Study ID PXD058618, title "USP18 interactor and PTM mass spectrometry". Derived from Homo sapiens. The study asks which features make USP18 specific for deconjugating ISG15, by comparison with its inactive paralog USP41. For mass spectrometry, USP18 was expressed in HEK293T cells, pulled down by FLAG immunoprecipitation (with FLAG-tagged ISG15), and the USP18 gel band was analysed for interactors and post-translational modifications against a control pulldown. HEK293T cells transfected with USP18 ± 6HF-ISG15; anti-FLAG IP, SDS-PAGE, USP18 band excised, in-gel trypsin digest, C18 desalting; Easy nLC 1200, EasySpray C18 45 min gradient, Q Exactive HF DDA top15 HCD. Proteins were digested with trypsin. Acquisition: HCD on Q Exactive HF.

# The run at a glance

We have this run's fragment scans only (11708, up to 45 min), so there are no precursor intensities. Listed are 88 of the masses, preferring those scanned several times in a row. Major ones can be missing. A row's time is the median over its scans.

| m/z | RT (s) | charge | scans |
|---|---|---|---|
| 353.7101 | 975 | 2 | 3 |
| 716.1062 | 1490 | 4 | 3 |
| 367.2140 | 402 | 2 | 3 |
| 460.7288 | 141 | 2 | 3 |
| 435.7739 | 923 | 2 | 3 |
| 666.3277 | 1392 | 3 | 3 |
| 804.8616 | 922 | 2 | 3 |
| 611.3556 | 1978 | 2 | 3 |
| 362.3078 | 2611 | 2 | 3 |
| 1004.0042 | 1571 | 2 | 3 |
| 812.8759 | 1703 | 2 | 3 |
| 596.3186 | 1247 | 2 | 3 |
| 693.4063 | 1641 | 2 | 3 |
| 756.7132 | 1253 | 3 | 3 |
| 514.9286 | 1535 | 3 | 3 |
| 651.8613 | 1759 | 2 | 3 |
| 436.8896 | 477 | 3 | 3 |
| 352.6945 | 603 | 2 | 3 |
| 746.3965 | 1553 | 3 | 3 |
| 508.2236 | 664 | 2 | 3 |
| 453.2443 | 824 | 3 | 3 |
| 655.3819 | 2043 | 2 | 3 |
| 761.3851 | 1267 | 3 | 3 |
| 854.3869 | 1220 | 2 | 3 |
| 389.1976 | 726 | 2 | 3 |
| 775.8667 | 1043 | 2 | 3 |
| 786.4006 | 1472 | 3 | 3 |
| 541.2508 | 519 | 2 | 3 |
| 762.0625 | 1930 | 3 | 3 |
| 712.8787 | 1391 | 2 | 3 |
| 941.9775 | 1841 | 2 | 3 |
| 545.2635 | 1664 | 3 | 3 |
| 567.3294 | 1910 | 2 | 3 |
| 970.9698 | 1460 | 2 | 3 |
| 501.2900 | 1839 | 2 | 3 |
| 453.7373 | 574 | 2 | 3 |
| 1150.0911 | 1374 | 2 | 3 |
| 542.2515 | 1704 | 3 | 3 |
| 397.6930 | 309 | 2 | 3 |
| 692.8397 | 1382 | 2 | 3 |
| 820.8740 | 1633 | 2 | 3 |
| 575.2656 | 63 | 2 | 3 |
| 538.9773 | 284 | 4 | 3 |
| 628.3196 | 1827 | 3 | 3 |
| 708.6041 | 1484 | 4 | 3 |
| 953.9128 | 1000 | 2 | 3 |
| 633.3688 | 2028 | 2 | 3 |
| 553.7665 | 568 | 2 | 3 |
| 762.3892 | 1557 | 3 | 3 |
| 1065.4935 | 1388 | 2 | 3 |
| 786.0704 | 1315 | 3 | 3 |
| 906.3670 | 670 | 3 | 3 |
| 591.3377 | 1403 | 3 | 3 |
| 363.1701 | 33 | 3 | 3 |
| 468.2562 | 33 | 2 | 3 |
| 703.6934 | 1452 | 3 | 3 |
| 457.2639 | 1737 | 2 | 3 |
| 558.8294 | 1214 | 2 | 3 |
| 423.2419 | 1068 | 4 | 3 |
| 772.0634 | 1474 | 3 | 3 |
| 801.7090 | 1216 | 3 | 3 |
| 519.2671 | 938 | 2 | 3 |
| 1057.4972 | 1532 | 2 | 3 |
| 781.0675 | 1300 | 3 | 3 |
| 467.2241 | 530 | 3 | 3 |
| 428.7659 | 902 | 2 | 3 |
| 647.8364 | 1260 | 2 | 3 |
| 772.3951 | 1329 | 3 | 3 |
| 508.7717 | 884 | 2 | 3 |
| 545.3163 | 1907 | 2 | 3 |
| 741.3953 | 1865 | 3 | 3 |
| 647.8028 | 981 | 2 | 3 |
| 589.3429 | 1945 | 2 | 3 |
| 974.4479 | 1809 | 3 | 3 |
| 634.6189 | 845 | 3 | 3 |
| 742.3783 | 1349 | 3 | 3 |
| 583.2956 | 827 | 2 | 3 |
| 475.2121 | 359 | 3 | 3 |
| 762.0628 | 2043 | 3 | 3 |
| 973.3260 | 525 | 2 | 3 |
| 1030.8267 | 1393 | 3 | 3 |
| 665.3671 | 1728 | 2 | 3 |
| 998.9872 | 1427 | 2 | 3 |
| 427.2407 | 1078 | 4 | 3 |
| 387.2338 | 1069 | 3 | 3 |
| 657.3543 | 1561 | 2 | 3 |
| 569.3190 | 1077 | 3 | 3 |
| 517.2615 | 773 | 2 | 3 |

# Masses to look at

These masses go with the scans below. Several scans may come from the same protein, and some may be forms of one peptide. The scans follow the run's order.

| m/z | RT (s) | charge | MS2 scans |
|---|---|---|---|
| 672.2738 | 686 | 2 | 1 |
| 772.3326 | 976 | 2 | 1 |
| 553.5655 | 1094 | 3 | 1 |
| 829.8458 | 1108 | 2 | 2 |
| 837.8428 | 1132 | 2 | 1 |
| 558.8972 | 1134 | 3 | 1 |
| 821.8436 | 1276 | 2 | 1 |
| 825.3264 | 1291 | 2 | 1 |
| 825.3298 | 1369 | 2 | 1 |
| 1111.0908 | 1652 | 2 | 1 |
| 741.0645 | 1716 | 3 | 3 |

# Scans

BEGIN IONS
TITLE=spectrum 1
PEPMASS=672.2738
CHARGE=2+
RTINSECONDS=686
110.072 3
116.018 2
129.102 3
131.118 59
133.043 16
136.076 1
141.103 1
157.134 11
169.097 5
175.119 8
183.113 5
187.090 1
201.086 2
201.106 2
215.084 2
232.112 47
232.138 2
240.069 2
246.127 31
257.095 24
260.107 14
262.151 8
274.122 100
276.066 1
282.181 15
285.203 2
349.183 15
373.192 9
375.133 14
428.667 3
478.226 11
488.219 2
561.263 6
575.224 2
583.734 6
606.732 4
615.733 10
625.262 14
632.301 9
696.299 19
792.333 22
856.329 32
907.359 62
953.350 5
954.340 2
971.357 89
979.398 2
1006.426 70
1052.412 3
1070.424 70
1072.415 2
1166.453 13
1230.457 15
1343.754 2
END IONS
Interpreted peaks:
* 133.04 = immonium C(cam)
* 175.12 = y1
* 232.11 = internal C[Carbamidomethyl]V-CO
* 246.13 = a2
* 260.11 = internal C[Carbamidomethyl]V
* 262.15 = y2
* 274.12 = b2
* 276.07 = internal DC[Carbamidomethyl]
* 349.18 = y3
* 373.19 = b3
* 375.13 = internal C[Carbamidomethyl]VD
* 428.67 = y7++
* 478.23 = y4
* 488.22 = b4
* 561.26 = y5-CH4SO
* 583.73 = y10-CH4SO++
* 606.73 = y10-H2O++
* 615.73 = y10++
* 625.26 = y5
* 632.30 = y6-CH4SO
* 696.30 = y6
* 792.33 = y7-CH4SO
* 856.33 = y7
* 907.36 = y8-CH4SO
* 953.35 = y8-H2O
* 971.36 = y8
* 1006.43 = y9-CH4SO
* 1052.41 = y9-H2O
* 1070.42 = y9
* 1166.45 = y10-CH4SO
* 1230.46 = y10
Candidates, best first:
1) IC[Carbamidomethyl]VDC[Carbamidomethyl]AM[Oxidation]ESSR (confident, 99%)
Source protein: Ubl carboxyl-terminal hydrolase 18 (USP18, Q9UMW8)

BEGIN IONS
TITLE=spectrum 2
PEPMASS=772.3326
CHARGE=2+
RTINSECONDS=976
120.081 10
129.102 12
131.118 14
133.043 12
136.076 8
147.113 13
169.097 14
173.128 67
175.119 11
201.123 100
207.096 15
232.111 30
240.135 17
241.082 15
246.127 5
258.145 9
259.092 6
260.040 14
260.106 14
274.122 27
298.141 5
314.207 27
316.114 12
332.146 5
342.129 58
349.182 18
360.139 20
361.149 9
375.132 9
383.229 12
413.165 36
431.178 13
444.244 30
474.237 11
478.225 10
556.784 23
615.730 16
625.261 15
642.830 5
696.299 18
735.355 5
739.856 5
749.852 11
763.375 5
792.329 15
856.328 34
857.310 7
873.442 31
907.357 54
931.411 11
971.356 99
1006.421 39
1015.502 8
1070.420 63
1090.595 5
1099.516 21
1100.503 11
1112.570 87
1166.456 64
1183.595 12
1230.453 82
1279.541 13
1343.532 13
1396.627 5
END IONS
Compared with scan 1, this peptide measures about 200.12 Da heavier. Recurring here: that scan's y4, y5, y6, y7, y8, y9, y10 and y10++. Moved by the same mass: scan 1's b2 to 474.24 (b4 here).
Interpreted peaks:
* 133.04 = immonium C(cam)
* 173.13 = a2
* 175.12 = y1
* 201.12 = b2
* 314.21 = b3
* 349.18 = y3
* 375.13 = internal C[Carbamidomethyl]VD
* 474.24 = b4
* 478.23 = y4
* 615.73 = y10++
* 625.26 = y5
* 696.30 = y6
* 792.33 = y7-CH4SO
* 856.33 = y7
* 907.36 = y8-CH4SO
* 971.36 = y8
* 1006.42 = y9-CH4SO
* 1070.42 = y9
* 1166.46 = y10-CH4SO
* 1230.45 = y10
* 1279.54 = y11-CH4SO
* 1343.53 = y11
Candidates, best first:
1) SLIC[Carbamidomethyl]VDC[Carbamidomethyl]AM[Oxidation]ESSR (confident, 99%)
Source protein: Ubl carboxyl-terminal hydrolase 18 (USP18, Q9UMW8)

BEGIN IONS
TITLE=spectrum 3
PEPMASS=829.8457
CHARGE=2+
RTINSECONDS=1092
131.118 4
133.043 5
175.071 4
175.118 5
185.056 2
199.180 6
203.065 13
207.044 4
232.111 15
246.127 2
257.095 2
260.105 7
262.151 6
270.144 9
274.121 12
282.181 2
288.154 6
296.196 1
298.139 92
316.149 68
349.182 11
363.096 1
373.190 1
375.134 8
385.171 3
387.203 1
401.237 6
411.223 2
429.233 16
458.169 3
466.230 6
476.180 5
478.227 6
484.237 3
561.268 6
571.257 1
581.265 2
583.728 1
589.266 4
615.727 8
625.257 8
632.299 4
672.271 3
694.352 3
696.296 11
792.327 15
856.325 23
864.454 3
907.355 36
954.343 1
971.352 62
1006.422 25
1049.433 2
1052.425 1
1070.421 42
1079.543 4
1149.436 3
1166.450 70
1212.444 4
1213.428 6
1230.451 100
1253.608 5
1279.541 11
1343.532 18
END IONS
Against scan 2, the neutral mass is about 115.03 Da heavier. The peaks in common include that scan's y5, y6, y7, y8, y9, y10, y10++ and y11. Moved by the same mass: scan 2's b2 to 316.15 (b3 here), b3 to 429.23 (b4 here), b4 to 589.27 (b5 here).
Interpreted peaks:
* 133.04 = immonium C(cam)
* 175.07 = a2
* 175.12 = y1
* 185.06 = b2-H2O
* 203.07 = b2
* 232.11 = internal C[Carbamidomethyl]V-CO
* 246.13 = internal IC[Carbamidomethyl]-CO
* 260.11 = internal C[Carbamidomethyl]V
* 262.15 = y2
* 274.12 = internal IC[Carbamidomethyl]
* 288.15 = a3
* 298.14 = b3-H2O
* 316.15 = b3
* 349.18 = y3
* 373.19 = internal IC[Carbamidomethyl]V
* 375.13 = internal C[Carbamidomethyl]VD
* 387.20 = internal LIC[Carbamidomethyl]
* 401.24 = a4
* 411.22 = b4-H2O
* 429.23 = b4
* 478.23 = y4
* 561.27 = a5
* 571.26 = b5-H2O
* 583.73 = y10-CH4SO++
* 589.27 = b5
* 615.73 = y10++
* 625.26 = y5
* 632.30 = y6-CH4SO
* 672.27 = y11++
* 696.30 = y6
* 792.33 = y7-CH4SO
* 856.33 = y7
* 907.36 = y8-CH4SO
* 971.35 = y8
* 1006.42 = y9-CH4SO
* 1070.42 = y9
* 1166.45 = y10-CH4SO
* 1212.44 = y10-H2O
* 1213.43 = y10-NH3
* 1230.45 = y10
* 1279.54 = y11-CH4SO
* 1343.53 = y11
Candidates, best first:
1) DSLIC[Carbamidomethyl]VDC[Carbamidomethyl]AM[Oxidation]ESSR (confident, 99%)
Source protein: Ubl carboxyl-terminal hydrolase 18 (USP18, Q9UMW8)

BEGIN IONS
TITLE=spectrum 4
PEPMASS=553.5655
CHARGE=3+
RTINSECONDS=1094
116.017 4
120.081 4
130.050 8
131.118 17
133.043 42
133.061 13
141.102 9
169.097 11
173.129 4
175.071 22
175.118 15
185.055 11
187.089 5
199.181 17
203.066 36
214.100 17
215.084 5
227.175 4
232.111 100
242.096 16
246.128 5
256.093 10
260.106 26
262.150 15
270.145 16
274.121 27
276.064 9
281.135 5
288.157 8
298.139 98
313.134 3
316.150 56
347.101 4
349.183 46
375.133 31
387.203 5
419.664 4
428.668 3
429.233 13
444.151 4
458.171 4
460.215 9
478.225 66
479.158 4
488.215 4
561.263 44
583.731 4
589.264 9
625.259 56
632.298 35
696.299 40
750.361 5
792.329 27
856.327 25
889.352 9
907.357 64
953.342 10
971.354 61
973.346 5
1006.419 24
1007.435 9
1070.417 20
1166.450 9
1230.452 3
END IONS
The same neutral mass as scan 3, at another charge and at about the same time. Recurring here: that scan's y3, y4, y5, y6, y7, y8, y9 and y10.
Interpreted peaks:
* 133.04 = immonium C(cam)
* 175.07 = a2
* 175.12 = y1
* 185.06 = b2-H2O
* 199.18 = internal LI-CO
* 203.07 = b2
* 227.18 = internal LI
* 232.11 = internal C[Carbamidomethyl]V-CO
* 246.13 = internal IC[Carbamidomethyl]-CO
* 260.11 = internal C[Carbamidomethyl]V
* 262.15 = y2
* 274.12 = internal IC[Carbamidomethyl]
* 276.06 = internal DC[Carbamidomethyl]
* 281.14 = y5-CH4SO++
* 288.16 = a3
* 298.14 = b3-H2O
* 313.13 = y5++
* 316.15 = b3
* 347.10 = internal DC[Carbamidomethyl]A
* 349.18 = y3
* 375.13 = internal C[Carbamidomethyl]VD
* 387.20 = internal LIC[Carbamidomethyl]
* 419.66 = y7-H2O++
* 428.67 = y7++
* 429.23 = b4
* 460.22 = y4-H2O
* 478.23 = y4
* 488.22 = internal IC[Carbamidomethyl]VD
* 561.26 = y5-CH4SO
* 589.26 = b5
* 625.26 = y5
* 632.30 = y6-CH4SO
* 696.30 = y6
* 792.33 = y7-CH4SO
* 856.33 = y7
* 907.36 = y8-CH4SO
* 953.34 = y8-H2O
* 971.35 = y8
* 1006.42 = y9-CH4SO
* 1070.42 = y9
* 1166.45 = y10-CH4SO
* 1230.45 = y10
Candidates, best first:
1) DSLIC[Carbamidomethyl]VDC[Carbamidomethyl]AM[Oxidation]ESSR (confident, 99%)
Source protein: Ubl carboxyl-terminal hydrolase 18 (USP18, Q9UMW8)

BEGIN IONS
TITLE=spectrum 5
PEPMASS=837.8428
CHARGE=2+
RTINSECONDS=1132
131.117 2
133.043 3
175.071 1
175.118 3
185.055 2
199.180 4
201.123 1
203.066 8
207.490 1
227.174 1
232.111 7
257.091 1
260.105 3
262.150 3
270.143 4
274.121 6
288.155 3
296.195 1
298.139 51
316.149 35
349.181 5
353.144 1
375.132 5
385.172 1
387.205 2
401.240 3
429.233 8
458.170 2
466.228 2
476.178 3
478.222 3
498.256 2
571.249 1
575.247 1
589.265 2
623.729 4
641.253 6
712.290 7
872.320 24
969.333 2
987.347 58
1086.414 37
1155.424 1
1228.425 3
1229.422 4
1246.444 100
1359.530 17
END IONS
Against scan 3, the neutral mass is about 15.99 Da heavier. Recurring here: that scan's b2, b3, b4, b5, y1, y2, y3 and y4. Shifted by that mass: scan 3's y5 to 641.25, y6 to 712.29, y7 to 872.32, y8 to 987.35, y9 to 1086.41.
Interpreted peaks:
* 133.04 = immonium C(cam)
* 175.07 = a2
* 175.12 = y1
* 185.06 = b2-H2O
* 199.18 = internal LI-CO
* 201.12 = internal SL
* 203.07 = b2
* 227.17 = internal LI
* 232.11 = internal C[Carbamidomethyl]V-CO
* 260.11 = internal C[Carbamidomethyl]V
* 262.15 = y2
* 274.12 = internal IC[Carbamidomethyl]
* 288.16 = a3
* 298.14 = b3-H2O
* 316.15 = b3
* 349.18 = y3
* 375.13 = internal C[Carbamidomethyl]VD
* 387.21 = internal LIC[Carbamidomethyl]
* 401.24 = a4
* 429.23 = b4
* 478.22 = y4
* 571.25 = b5-H2O
* 589.27 = b5
* 623.73 = y10++
* 641.25 = y5
* 712.29 = y6
* 872.32 = y7
* 969.33 = y8-H2O
* 987.35 = y8
* 1086.41 = y9
* 1228.43 = y10-H2O
* 1229.42 = y10-NH3
* 1246.44 = y10
* 1359.53 = y11
Candidates, best first:
1) DSLIC[Carbamidomethyl]VDC[Carbamidomethyl]AM[Dioxidation]ESSR (fairly confident, 90%)
Source protein: Ubl carboxyl-terminal hydrolase 18 (USP18, Q9UMW8)

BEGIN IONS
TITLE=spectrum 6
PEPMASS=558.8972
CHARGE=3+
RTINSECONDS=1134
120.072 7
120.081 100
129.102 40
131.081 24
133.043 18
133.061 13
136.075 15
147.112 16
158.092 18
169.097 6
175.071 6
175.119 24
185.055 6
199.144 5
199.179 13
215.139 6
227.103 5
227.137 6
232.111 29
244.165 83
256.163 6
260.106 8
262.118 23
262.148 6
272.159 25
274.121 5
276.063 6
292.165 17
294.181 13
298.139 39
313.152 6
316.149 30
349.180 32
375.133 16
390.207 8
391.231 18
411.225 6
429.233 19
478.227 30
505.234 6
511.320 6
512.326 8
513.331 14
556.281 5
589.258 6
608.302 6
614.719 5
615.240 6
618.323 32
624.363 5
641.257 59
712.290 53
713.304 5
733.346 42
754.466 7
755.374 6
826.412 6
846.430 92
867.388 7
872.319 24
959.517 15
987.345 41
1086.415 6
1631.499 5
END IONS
Same neutral mass as scan 5, at another charge and at about the same time. Recurring here: scan 5's y2, y3, y4, y5, y6, y7, y8 and y9.
Interpreted peaks:
* 133.04 = immonium C(cam)
* 158.09 = y1-NH3
* 175.07 = a2
* 175.12 = y1
* 185.06 = b2-H2O
* 262.15 = y2
* 298.14 = b3-H2O
* 316.15 = b3
* 349.18 = y3
* 375.13 = internal C[Carbamidomethyl]VD
* 411.23 = b4-H2O
* 429.23 = b4
* 478.23 = y4
* 589.26 = b5
* 614.72 = y10-H2O++
* 641.26 = y5
* 712.29 = y6
* 872.32 = y7
* 987.35 = y8
* 1086.42 = y9
Candidates, best first:
1) DSLIC[Carbamidomethyl]VDC[Carbamidomethyl]AM[Dioxidation]ESSR (fairly confident, 90%)
Source protein: Ubl carboxyl-terminal hydrolase 18 (USP18, Q9UMW8)

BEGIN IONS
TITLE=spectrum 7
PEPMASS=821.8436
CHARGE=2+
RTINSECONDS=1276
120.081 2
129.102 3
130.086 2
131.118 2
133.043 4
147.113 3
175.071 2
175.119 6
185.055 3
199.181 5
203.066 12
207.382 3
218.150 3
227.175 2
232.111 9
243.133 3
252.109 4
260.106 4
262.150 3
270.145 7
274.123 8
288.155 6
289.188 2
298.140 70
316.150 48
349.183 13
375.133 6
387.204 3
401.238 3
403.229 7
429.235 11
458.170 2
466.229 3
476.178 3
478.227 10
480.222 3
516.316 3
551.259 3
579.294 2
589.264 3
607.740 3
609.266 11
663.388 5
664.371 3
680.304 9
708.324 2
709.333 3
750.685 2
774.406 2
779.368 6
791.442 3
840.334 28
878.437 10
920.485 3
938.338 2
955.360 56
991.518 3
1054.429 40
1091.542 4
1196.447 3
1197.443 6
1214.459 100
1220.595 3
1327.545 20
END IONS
Relative to scan 4, the neutral mass is about 16.00 Da lighter. Shared peaks include that scan's b2, b3, b4, b5, y1, y2, y3 and y4. Shifted by that mass: scan 4's y5 to 609.27, y6 to 680.30, y7 to 840.33, y8 to 955.36, y9 to 1054.43.
Interpreted peaks:
* 133.04 = immonium C(cam)
* 175.07 = a2
* 175.12 = y1
* 185.06 = b2-H2O
* 199.18 = internal LI-CO
* 203.07 = b2
* 227.18 = internal LI
* 232.11 = internal C[Carbamidomethyl]V-CO
* 260.11 = internal C[Carbamidomethyl]V
* 262.15 = y2
* 274.12 = internal IC[Carbamidomethyl]
* 288.16 = a3
* 298.14 = b3-H2O
* 316.15 = b3
* 349.18 = y3
* 375.13 = internal C[Carbamidomethyl]VD
* 387.20 = internal LIC[Carbamidomethyl]
* 401.24 = a4
* 429.24 = b4
* 478.23 = y4
* 589.26 = b5
* 607.74 = y10++
* 609.27 = y5
* 680.30 = y6
* 840.33 = y7
* 938.34 = y8-NH3
* 955.36 = y8
* 1054.43 = y9
* 1196.45 = y10-H2O
* 1197.44 = y10-NH3
* 1214.46 = y10
* 1327.55 = y11
Candidates, best first:
1) DSLIC[Carbamidomethyl]VDC[Carbamidomethyl]AMESSR (confident, 99%)
Source protein: Ubl carboxyl-terminal hydrolase 18 (USP18, Q9UMW8)

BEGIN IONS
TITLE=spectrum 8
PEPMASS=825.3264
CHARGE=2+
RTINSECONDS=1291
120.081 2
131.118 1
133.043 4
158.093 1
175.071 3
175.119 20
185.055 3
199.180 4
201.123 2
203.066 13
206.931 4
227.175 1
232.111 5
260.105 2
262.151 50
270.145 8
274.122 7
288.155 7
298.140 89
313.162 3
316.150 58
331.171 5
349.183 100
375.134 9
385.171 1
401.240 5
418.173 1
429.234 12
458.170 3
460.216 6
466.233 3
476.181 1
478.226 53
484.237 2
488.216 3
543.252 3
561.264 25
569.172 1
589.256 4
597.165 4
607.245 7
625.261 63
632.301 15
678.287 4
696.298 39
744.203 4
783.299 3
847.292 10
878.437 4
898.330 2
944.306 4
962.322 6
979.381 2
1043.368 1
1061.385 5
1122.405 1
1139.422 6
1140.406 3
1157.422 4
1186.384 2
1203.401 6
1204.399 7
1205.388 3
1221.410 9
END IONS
Relative to scan 4, the neutral mass is about 9.04 Da lighter. Recurring here: scan 4's b3, b4, y1, y2, y3, y4, y5 and y6. Shifted by that mass: that scan's y7 to 847.29, y8 to 962.32, y9 to 1061.39, y10 to 1221.41.
Interpreted peaks:
* 133.04 = immonium C(cam)
* 158.09 = y1-NH3
* 175.07 = a2
* 175.12 = y1
* 185.06 = b2-H2O
* 199.18 = internal LI-CO
* 201.12 = internal SL
* 203.07 = b2
* 227.18 = internal LI
* 232.11 = internal C[Carbamidomethyl]V-CO
* 260.11 = internal C[Carbamidomethyl]V
* 262.15 = y2
* 274.12 = internal IC[Carbamidomethyl]
* 288.16 = a3
* 298.14 = b3-H2O
* 316.15 = b3
* 331.17 = y3-H2O
* 349.18 = y3
* 375.13 = internal C[Carbamidomethyl]VD
* 401.24 = a4
* 429.23 = b4
* 460.22 = y4-H2O
* 478.23 = y4
* 488.22 = internal IC[Carbamidomethyl]VD
* 561.26 = y5-CH4SO
* 607.25 = y5-H2O
* 625.26 = y5
* 632.30 = y6-CH4SO
* 678.29 = y6-H2O
* 696.30 = y6
* 783.30 = y7-CH4SO
* 847.29 = y7
* 944.31 = y8-H2O
* 962.32 = y8
* 1043.37 = y9-H2O
* 1061.39 = y9
* 1157.42 = y10-CH4SO
* 1203.40 = y10-H2O
* 1204.40 = y10-NH3
* 1221.41 = y10
Candidates, best first:
1) DSLIC[Carbamidomethyl]VDC[Trioxidation]AM[Oxidation]ESSR (fairly confident, 90%)
Source protein: Ubl carboxyl-terminal hydrolase 18 (USP18, Q9UMW8)

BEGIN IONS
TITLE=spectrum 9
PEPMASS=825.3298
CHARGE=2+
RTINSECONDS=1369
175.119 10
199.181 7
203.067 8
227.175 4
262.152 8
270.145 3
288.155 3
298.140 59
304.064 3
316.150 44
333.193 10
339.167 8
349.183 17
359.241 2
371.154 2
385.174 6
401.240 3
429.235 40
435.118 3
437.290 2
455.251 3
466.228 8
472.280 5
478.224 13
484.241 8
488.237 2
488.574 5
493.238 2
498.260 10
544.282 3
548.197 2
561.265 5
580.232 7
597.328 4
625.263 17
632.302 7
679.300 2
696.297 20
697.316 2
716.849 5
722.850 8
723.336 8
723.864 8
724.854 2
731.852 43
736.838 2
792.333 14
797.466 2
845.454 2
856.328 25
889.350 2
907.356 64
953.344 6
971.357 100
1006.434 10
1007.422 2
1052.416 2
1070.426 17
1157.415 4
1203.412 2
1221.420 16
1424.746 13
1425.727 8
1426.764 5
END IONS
The same precursor as scan 8. A modification may sit on another residue here, which would move the fragments between the two sites. The peaks in common include that scan's b4, y1, y2, y3, y4, y5, y6 and y10.
Interpreted peaks:
* 175.12 = y1
* 199.18 = internal LI-CO
* 203.07 = b2
* 227.18 = internal LI
* 262.15 = y2
* 288.16 = a3
* 298.14 = b3-H2O
* 316.15 = b3
* 349.18 = y3
* 401.24 = a4
* 429.24 = b4
* 478.22 = y4
* 561.27 = y5-CH4SO
* 580.23 = b5
* 625.26 = y5
* 632.30 = y6-CH4SO
* 679.30 = b6
* 696.30 = y6
* 792.33 = y7-CH4SO
* 856.33 = y7
* 907.36 = y8-CH4SO
* 953.34 = y8-H2O
* 971.36 = y8
* 1006.43 = y9-CH4SO
* 1052.42 = y9-H2O
* 1070.43 = y9
* 1157.42 = y10-CH4SO
* 1203.41 = y10-H2O
* 1221.42 = y10
Candidates, best first:
1) DSLIC[Trioxidation]VDC[Carbamidomethyl]AM[Oxidation]ESSR (fairly confident, 90%)
Source protein: Ubl carboxyl-terminal hydrolase 18 (USP18, Q9UMW8)

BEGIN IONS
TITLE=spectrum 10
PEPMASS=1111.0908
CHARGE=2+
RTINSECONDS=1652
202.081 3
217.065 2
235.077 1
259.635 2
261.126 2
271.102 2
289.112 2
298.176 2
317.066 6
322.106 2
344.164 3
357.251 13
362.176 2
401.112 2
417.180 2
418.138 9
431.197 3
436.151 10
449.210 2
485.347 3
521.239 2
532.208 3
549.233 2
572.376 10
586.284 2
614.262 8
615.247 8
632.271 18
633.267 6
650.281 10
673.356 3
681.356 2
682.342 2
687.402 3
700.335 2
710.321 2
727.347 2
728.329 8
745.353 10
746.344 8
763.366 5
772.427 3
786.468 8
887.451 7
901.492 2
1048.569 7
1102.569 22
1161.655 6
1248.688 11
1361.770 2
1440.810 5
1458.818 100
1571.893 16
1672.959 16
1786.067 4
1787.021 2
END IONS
Interpreted peaks:
* 202.08 = b2
* 217.07 = internal SM[Oxidation]-H2O
* 235.08 = internal SM[Oxidation]
* 261.13 = internal M[Oxidation]L
* 271.10 = b3-H2O
* 289.11 = b3
* 298.18 = internal PLS
* 322.11 = internal SSM[Oxidation]
* 344.16 = internal M[Oxidation]LT-H2O
* 357.25 = y3
* 362.18 = internal M[Oxidation]LT
* 418.14 = b4-H2O
* 436.15 = b4
* 449.21 = internal SM[Oxidation]LT
* 485.35 = y4
* 521.24 = a5
* 532.21 = b5-NH3
* 549.23 = b5
* 572.38 = y5
* 586.28 = b6-CH4SO
* 632.27 = b6-H2O
* 633.27 = b6-NH3
* 650.28 = b6
* 673.36 = internal PLSLFD
* 687.40 = y6
* 745.35 = b7-H2O
* 746.34 = b7-NH3
* 763.37 = b7
* 786.47 = y7
* 901.49 = y8
* 1048.57 = y9
* 1102.57 = p-NH3++
* 1161.66 = y10
* 1248.69 = y11
* 1361.77 = y12
* 1440.81 = y13-H2O
* 1458.82 = y13
* 1571.89 = y14
* 1672.96 = y15
* 1786.07 = y16
Candidates, best first:
1) NSSM[Oxidation]LTLPLSLFDVDSKPLK (confident, 99%)
Source protein: Ubl carboxyl-terminal hydrolase 18 (USP18, Q9UMW8)

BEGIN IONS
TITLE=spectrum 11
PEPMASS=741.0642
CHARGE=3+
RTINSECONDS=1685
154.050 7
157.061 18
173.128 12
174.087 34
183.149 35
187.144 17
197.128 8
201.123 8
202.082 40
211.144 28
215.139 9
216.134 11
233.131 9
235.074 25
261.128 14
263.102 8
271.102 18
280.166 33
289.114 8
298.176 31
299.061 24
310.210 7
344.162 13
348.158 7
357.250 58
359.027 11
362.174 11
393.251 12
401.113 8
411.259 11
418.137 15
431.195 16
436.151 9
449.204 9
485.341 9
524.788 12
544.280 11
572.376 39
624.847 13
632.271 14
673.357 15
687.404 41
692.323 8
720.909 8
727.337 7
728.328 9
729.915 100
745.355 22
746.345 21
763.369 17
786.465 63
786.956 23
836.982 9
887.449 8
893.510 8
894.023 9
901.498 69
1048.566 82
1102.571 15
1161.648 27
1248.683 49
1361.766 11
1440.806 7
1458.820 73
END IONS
Same neutral mass as scan 10, in a different charge state. The peaks in common include that scan's y6, y7, y8, y9, y10, y11, y12 and y13.
Interpreted peaks:
* 173.13 = internal LS-CO
* 174.09 = a2
* 183.15 = internal LP-CO
* 187.14 = internal LT-CO
* 197.13 = internal LT-H2O
* 201.12 = internal LS
* 202.08 = b2
* 211.14 = internal LP
* 215.14 = internal LT
* 216.13 = internal SK
* 233.13 = internal M[Oxidation]L-CO
* 235.07 = internal SM[Oxidation]
* 261.13 = internal M[Oxidation]L
* 263.10 = internal FD
* 271.10 = b3-H2O
* 280.17 = internal PLS-H2O
* 289.11 = b3
* 298.18 = internal PLS
* 344.16 = internal M[Oxidation]LT-H2O
* 348.16 = internal SM[Oxidation]L
* 357.25 = y3
* 362.17 = internal M[Oxidation]LT
* 411.26 = internal LPLS
* 418.14 = b4-H2O
* 436.15 = b4
* 449.20 = internal SM[Oxidation]LT
* 485.34 = y4
* 524.79 = y9++
* 572.38 = y5
* 624.85 = y11++
* 632.27 = b6-H2O
* 673.36 = internal PLSLFD
* 687.40 = y6
* 720.91 = y13-H2O++
* 729.92 = y13++
* 745.36 = b7-H2O
* 746.35 = b7-NH3
* 763.37 = b7
* 786.47 = y7
* 836.98 = y15++
* 901.50 = y8
* 1048.57 = y9
* 1161.65 = y10
* 1248.68 = y11
* 1361.77 = y12
* 1440.81 = y13-H2O
* 1458.82 = y13
Candidates, best first:
1) NSSM[Oxidation]LTLPLSLFDVDSKPLK (confident, 99%)
Source protein: Ubl carboxyl-terminal hydrolase 18 (USP18, Q9UMW8)

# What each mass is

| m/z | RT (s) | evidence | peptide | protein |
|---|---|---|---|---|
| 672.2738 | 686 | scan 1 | IC[Carbamidomethyl]VDC[Carbamidomethyl]AM[Oxidation]ESSR | USP18 |
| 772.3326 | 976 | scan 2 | SLIC[Carbamidomethyl]VDC[Carbamidomethyl]AM[Oxidation]ESSR | USP18 |
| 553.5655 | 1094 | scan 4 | DSLIC[Carbamidomethyl]VDC[Carbamidomethyl]AM[Oxidation]ESSR | USP18 |
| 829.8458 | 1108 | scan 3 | DSLIC[Carbamidomethyl]VDC[Carbamidomethyl]AM[Oxidation]ESSR | USP18 |
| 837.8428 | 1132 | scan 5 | DSLIC[Carbamidomethyl]VDC[Carbamidomethyl]AM[Dioxidation]ESSR | USP18 |
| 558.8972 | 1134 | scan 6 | DSLIC[Carbamidomethyl]VDC[Carbamidomethyl]AM[Dioxidation]ESSR | USP18 |
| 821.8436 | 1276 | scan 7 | DSLIC[Carbamidomethyl]VDC[Carbamidomethyl]AMESSR | USP18 |
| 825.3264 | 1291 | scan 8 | DSLIC[Carbamidomethyl]VDC[Trioxidation]AM[Oxidation]ESSR | USP18 |
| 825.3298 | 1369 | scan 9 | DSLIC[Trioxidation]VDC[Carbamidomethyl]AM[Oxidation]ESSR | USP18 |
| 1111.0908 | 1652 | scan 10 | NSSM[Oxidation]LTLPLSLFDVDSKPLK | USP18 |
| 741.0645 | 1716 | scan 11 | NSSM[Oxidation]LTLPLSLFDVDSKPLK | USP18 |

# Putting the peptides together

- Scans 1, 2, 3, 4, 5, 6, 7, 8, 9, 10 and 11: 4 peptides of Ubl carboxyl-terminal hydrolase 18 (USP18, Q9UMW8). These scans cover residues 174-207 of its 372 residues.